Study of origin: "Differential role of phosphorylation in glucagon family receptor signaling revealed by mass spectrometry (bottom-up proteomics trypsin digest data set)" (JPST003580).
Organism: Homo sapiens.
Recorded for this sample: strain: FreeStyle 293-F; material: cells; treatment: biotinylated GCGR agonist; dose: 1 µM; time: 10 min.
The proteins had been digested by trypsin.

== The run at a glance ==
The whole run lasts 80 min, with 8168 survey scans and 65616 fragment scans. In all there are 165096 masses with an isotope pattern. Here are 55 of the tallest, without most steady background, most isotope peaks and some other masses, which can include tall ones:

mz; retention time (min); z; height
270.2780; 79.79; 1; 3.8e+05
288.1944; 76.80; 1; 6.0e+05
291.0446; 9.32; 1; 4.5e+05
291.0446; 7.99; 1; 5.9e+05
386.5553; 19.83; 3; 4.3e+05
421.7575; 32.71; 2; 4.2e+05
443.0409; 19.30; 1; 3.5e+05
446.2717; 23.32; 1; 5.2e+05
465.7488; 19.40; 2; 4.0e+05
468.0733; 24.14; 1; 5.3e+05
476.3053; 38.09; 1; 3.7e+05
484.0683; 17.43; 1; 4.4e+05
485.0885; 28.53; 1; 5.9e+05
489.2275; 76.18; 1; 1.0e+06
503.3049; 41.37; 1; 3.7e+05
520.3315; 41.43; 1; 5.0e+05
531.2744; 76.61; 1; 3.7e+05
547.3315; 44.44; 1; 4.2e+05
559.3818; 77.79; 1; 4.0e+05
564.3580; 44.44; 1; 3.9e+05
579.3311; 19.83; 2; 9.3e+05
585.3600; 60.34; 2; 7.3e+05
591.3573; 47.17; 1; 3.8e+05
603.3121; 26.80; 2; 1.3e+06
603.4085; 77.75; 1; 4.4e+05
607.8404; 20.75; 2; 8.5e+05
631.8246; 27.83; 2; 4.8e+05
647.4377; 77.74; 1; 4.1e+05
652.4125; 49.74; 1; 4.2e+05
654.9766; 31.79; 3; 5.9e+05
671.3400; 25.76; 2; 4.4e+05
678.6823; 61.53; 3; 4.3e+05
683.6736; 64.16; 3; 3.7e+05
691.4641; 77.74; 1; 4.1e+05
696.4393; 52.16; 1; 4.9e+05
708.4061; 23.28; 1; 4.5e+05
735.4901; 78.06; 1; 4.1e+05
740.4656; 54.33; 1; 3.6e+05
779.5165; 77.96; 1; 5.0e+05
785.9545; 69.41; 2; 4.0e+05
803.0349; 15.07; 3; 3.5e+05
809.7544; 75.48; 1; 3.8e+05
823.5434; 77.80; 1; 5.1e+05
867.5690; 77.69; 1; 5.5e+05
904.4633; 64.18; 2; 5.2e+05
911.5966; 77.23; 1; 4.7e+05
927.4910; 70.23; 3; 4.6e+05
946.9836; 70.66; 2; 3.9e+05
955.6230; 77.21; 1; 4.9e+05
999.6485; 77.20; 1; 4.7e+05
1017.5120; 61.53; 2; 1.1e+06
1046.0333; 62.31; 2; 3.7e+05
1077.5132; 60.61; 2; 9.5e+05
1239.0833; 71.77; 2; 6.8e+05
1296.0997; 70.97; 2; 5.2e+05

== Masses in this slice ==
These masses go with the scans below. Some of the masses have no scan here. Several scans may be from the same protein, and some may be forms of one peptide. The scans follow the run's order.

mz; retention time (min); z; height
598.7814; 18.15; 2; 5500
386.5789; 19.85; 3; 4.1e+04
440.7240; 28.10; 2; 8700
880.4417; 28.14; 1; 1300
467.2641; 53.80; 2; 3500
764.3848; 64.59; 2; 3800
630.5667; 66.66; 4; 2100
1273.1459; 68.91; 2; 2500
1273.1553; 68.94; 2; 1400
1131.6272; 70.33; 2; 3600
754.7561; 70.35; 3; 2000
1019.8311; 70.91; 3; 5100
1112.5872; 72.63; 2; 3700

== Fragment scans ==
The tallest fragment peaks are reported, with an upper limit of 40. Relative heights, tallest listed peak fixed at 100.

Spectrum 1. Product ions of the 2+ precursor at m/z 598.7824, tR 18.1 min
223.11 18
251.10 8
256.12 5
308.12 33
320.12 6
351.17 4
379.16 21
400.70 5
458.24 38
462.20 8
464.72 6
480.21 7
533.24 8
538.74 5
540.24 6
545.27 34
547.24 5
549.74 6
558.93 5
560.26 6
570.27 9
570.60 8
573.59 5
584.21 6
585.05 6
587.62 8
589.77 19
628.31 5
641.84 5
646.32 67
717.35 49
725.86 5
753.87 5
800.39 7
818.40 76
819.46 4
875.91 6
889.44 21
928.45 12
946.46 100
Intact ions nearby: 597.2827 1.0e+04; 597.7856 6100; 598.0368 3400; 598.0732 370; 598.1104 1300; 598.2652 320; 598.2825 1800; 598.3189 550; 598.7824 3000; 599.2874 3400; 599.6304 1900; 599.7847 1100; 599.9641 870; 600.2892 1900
Assignment: SYGATATSPGER (almost certain, 99%)
Protein: Adenosine 3'-phospho 5'-phosphosulfate transporter 1 (SLC35B2, Q8TB61)
Fragment ions: 458.24 [y4], 545.27 [y5 +S], 646.32 [y6 +T], 717.35 [y7 +A], 818.40 [y8 +T], 889.44 [y9 +A], 946.46 [y10 +G], 251.10 [b2 +SY], 308.12 [b3 +G], 379.16 [b4 +A], 480.21 [b5 +T], 628.31 [y6-H2O], 800.39 [y8-H2O], 400.70 [y8-H2O 2+], 928.45 [y10-H2O], 464.72 [y10-H2O 2+], 462.20 [b5-H2O], 533.24 [b6-H2O], 223.11 [a2], 589.77 [prec-H2O 2+]

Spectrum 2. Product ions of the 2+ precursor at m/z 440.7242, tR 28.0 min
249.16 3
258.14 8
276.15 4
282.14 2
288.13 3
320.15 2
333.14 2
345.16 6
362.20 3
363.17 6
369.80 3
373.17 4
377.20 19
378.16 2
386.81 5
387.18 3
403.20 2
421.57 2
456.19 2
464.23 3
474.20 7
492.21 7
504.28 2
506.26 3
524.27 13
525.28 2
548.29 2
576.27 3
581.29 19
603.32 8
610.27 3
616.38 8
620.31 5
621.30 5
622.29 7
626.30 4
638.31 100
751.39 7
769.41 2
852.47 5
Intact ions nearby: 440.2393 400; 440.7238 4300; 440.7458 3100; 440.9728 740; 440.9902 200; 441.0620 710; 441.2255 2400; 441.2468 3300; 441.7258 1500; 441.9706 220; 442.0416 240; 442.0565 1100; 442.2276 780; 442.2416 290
Assignment: ELGGFTEK (almost certain, 99%)
Protein: Translocator protein (TSPO, P30536)
Fragment ions: 276.15 [y2 +EK], 377.20 [y3 +T], 524.27 [y4 +F], 581.29 [y5 +G], 638.31 [y6 +G], 751.39 [y7 +L], 258.14 [y2-H2O], 506.26 [y4-H2O], 620.31 [y6-H2O], 282.14 [b3-H2O]

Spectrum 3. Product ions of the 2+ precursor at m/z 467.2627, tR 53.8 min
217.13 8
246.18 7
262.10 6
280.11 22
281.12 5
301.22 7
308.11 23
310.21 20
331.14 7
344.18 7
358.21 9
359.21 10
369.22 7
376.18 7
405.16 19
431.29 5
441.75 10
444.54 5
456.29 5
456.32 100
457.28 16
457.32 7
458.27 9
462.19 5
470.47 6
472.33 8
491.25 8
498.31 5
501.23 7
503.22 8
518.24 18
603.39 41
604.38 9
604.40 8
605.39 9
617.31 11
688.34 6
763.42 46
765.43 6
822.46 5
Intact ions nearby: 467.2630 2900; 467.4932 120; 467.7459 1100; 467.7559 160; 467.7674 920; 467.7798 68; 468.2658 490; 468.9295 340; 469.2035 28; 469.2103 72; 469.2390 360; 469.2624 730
Assignment: GLC(cam)FPLVK (almost certain, 98%)
Protein: Adenosine 3'-phospho 5'-phosphosulfate transporter 1 (SLC35B2, Q8TB61)
Fragment ions: 246.18 [y2 +VK], 456.32 [y4 +PL], 603.39 [y5 +F], 763.42 [y6 +C(cam)], 331.14 [b3 +GLC(cam)], 688.34 [b6 +FPL], 458.27 [prec-H2O 2+], 308.11 [internal-C(cam)F], 310.21 [internal-PLV], 405.16 [internal-C(cam)FP], 457.28 [internal-FPLV], 518.24 [internal-LC(cam)FP]

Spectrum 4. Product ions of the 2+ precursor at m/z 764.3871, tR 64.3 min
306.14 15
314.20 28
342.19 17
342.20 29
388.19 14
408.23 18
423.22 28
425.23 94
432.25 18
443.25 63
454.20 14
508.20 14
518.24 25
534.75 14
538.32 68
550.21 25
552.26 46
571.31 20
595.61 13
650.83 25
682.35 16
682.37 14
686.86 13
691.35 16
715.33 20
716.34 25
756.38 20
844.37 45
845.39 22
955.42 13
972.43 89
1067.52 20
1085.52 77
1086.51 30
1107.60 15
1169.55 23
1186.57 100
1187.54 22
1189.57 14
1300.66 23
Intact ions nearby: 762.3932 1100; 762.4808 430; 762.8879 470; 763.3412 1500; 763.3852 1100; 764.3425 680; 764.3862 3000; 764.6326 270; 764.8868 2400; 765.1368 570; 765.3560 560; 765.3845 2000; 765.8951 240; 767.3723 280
Assignment: (cam)-FTDSQFLVLMNR (about even, 40%)
Protein: Adenosine 3'-phospho 5'-phosphosulfate transporter 1 (SLC35B2, Q8TB61), if the peptide is right
Fragment ions: 1107.60 [y9], 306.14 [b2 +(cam)-FT], 508.20 [b4 +DS]

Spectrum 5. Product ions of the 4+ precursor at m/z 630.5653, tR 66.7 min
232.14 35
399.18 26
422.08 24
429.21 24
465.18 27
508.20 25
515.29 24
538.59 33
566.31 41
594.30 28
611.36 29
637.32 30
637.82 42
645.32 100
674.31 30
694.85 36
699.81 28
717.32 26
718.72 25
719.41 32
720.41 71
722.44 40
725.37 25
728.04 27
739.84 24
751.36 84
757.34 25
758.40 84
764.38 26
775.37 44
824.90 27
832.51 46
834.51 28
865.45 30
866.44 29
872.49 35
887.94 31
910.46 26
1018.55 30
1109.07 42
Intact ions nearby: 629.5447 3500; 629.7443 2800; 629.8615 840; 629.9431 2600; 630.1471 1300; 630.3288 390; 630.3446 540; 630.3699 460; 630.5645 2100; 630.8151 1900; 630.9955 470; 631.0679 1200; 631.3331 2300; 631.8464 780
Assignment: VNFHFILFNNVDGHLYELDGR (highly likely, 90%)
Protein: Ubiquitin carboxyl-terminal hydrolase isozyme L1 (UCHL1, P09936)
Fragment ions: 232.14 [y2 +GR], 865.45 [y7], 637.32 [y11 2+], 751.36 [y13 2+ +NN], 824.90 [y14 2+ +F], 645.32 [b5], 758.40 [b6 +I], 1018.55 [b8 +LF], 399.18 [internal-NFH], 637.82 [y11 2+ isotope]

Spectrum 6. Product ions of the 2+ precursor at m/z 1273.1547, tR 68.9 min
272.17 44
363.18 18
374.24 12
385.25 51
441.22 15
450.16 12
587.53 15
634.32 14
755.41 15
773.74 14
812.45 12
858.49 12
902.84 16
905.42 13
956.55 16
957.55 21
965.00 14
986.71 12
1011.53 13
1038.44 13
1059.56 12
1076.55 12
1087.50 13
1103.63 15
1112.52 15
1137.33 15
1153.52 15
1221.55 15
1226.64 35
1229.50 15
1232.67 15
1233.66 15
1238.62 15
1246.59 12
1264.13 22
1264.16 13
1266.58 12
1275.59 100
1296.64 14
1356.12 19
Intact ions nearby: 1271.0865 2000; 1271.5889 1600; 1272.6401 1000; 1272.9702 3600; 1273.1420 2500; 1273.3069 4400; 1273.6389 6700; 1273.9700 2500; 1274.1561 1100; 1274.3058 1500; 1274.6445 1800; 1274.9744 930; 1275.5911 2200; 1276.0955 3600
Assignment: (cam)-IPISIEFVFESGSAQAGGNQALPR (less likely, 30%)
Protein: Mannosyl-oligosaccharide glucosidase (MOGS, Q13724), if the peptide is right
Fragment ions: 272.17 [y2 +PR], 385.25 [y3 +L], 755.41 [y7], 812.45 [y8 +G], 1011.53 [y10 +QA], 1226.64 [y13 +GSA], 956.55 [b8], 1103.63 [b9 +F], 1232.67 [b10 +E], 1296.64 [y14-NH3], 1264.16 [prec-H2O 2+]

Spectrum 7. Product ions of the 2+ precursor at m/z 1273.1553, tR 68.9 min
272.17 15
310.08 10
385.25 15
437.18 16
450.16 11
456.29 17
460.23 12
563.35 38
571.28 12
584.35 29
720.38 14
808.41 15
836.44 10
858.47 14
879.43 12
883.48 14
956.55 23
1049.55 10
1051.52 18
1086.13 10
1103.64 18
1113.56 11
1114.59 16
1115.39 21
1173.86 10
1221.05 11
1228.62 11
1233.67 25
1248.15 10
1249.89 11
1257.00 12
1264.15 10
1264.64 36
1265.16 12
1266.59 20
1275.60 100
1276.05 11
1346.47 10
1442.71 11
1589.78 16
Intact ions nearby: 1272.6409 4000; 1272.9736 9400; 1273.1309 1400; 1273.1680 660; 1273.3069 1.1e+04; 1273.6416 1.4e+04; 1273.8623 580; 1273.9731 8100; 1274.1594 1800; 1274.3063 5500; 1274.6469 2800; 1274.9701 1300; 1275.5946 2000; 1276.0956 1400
Assignment: (cam)-IPISIEFVFESGSAQAGGNQALPR (less likely, 35%)
Protein: Mannosyl-oligosaccharide glucosidase (MOGS, Q13724), if the peptide is right
Fragment ions: 272.17 [y2 +PR], 385.25 [y3 +L], 456.29 [y4 +A], 584.35 [y5 +Q], 883.48 [y9], 1442.71 [y15], 1589.78 [y16 +F], 956.55 [b8], 563.35 [b5-H2O], 1264.15 [prec-H2O 2+], 1264.64 [prec-NH3 2+]

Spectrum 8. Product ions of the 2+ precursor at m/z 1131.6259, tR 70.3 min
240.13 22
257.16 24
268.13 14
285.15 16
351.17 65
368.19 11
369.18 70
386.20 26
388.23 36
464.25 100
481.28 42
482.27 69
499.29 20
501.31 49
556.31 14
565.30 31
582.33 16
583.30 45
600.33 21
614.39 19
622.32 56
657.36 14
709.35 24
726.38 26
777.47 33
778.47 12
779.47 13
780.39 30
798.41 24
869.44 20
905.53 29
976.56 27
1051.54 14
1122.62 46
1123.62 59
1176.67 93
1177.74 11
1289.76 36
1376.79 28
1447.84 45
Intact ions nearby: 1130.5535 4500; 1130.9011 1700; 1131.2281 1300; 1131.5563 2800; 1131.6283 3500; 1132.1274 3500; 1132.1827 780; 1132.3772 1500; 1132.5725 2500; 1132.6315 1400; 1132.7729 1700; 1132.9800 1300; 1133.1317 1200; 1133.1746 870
Assignment: (cam)-QVTITGSAASISLAQYLINVR (more likely than not, 65%)
Protein: Poly(rC)-binding protein 2 (PCBP2, Q15366), if the peptide is right
Fragment ions: 388.23 [y3 +NVR], 501.31 [y4 +I], 614.39 [y5 +L], 777.47 [y6 +Y], 905.53 [y7 +Q], 976.56 [y8 +A], 1176.67 [y10 +SL], 1289.76 [y11 +I], 1376.79 [y12 +S], 1447.84 [y13 +A], 285.15 [b2 +(cam)-QV], 386.20 [b3 +T], 499.29 [b4 +I], 600.33 [b5 +T], 657.36 [b6 +G], 268.13 [b2-NH3], 368.19 [b3-H2O], 369.18 [b3-NH3], 481.28 [b4-H2O], 482.27 [b4-NH3], 582.33 [b5-H2O], 583.30 [b5-NH3], 726.38 [b7-H2O], 798.41 [b8-NH3], 869.44 [b9-NH3], 257.16 [a2], 1122.62 [prec-H2O 2+]

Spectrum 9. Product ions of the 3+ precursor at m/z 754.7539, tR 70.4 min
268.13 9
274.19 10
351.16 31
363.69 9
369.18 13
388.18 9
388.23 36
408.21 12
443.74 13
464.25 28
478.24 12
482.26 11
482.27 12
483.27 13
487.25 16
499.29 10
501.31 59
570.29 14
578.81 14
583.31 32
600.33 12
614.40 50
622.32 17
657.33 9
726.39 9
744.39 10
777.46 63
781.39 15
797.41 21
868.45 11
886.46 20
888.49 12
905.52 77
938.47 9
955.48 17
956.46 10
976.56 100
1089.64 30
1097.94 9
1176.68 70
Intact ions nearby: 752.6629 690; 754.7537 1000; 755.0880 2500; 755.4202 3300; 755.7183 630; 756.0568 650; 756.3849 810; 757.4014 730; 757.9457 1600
Assignment: (cam)-QVTITGSAASISLAQYLINVR (about even, 50%)
Protein: Poly(rC)-binding protein 2 (PCBP2, Q15366), if the peptide is right
Fragment ions: 274.19 [y2 +VR], 388.23 [y3 +N], 501.31 [y4 +I], 614.40 [y5 +L], 777.46 [y6 +Y], 905.52 [y7 +Q], 976.56 [y8 +A], 1089.64 [y9 +L], 1176.68 [y10 +S], 499.29 [b4], 600.33 [b5 +T], 744.39 [b7 +GS], 886.46 [b9 +AA], 888.49 [y7-NH3], 268.13 [b2-NH3], 369.18 [b3-NH3], 482.26 [b4-NH3], 583.31 [b5-NH3], 797.41 [b8-H2O], 868.45 [b9-H2O], 955.48 [b10-H2O], 956.46 [b10-NH3]

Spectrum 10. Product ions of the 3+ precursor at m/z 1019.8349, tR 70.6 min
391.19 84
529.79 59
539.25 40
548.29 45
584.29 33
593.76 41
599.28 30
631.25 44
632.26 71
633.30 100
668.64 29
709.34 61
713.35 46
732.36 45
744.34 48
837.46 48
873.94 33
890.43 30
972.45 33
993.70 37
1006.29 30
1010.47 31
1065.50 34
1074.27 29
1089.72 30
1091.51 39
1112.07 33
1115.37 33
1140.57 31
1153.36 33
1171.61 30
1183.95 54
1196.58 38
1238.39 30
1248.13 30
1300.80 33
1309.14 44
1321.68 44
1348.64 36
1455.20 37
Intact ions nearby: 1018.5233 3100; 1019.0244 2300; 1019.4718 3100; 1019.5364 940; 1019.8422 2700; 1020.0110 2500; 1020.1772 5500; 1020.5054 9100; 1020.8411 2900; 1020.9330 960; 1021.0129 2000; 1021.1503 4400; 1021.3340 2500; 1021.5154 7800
Assignment: (cam)-QLILASQSSDADAVFSAMDLAFAIDLC(cam)K (less likely, 25%) / VVPTPGDKVESGQISNGYSAVPSPGAGDDTR (less likely, 5%)
Protein: E3 ubiquitin-protein ligase UBR5 (UBR5, O95071), if the peptide is right
Fragment ions (best match): 1171.61 [b11]

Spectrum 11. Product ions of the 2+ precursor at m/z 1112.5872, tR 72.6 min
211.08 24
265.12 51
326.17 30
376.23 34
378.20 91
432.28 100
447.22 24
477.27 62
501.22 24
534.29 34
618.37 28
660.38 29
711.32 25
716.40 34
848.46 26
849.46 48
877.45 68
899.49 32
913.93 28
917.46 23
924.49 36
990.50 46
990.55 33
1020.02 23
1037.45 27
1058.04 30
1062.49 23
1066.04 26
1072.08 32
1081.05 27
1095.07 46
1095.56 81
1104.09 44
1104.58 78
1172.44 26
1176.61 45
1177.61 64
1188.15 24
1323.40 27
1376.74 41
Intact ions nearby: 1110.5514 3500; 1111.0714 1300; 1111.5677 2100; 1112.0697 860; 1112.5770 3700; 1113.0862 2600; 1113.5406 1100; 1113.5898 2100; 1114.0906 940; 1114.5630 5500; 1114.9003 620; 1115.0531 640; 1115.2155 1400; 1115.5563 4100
Assignment: TYLVGNSLSLADLC(cam)VWATLK (almost certain, 99%)
Protein: Bifunctional glutamate/proline--tRNA ligase (EPRS1, P07814)
Fragment ions: 432.28 [y4], 618.37 [y5 +W], 877.45 [y7 +C(cam)V], 990.55 [y8 +L], 1176.61 [y10 +AD], 1376.74 [y12 +SL], 265.12 [b2 +TY], 378.20 [b3 +L], 477.27 [b4 +V], 534.29 [b5 +G], 848.46 [b8 +NSL], 917.46 [b9-H2O], 1104.09 [prec-NH3 2+], 376.23 [internal-YLV], 1177.61 [y10 isotope]

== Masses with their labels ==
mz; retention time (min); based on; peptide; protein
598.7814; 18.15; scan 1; SYGATATSPGER; SLC35B2
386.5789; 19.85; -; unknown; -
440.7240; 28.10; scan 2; ELGGFTEK; TSPO
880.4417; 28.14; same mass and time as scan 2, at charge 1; ELGGFTEK; TSPO
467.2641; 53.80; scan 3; GLC(cam)FPLVK; SLC35B2
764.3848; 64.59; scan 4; (cam)-FTDSQFLVLMNR (only a guess); SLC35B2, if the peptide is right
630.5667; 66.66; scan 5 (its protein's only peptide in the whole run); VNFHFILFNNVDGHLYELDGR; UCHL1 (rests on one peptide)
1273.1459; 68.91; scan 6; (cam)-IPISIEFVFESGSAQAGGNQALPR (only a guess); MOGS, if the peptide is right
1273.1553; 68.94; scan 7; (cam)-IPISIEFVFESGSAQAGGNQALPR (only a guess); MOGS, if the peptide is right
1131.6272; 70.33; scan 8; (cam)-QVTITGSAASISLAQYLINVR (uncertain); PCBP2, if the peptide is right
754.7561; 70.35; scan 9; (cam)-QVTITGSAASISLAQYLINVR (uncertain); PCBP2, if the peptide is right
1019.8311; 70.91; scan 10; (cam)-QLILASQSSDADAVFSAMDLAFAIDLC(cam)K (only a guess); UBR5, if the peptide is right
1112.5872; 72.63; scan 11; TYLVGNSLSLADLC(cam)VWATLK; EPRS1

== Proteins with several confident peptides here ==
- Scans 1 and 3: 2 peptides of Adenosine 3'-phospho 5'-phosphosulfate transporter 1 (SLC35B2, Q8TB61). These scans cover residues 71-78 and 137-148 of its 432 residues. Scan 4 may belong here too.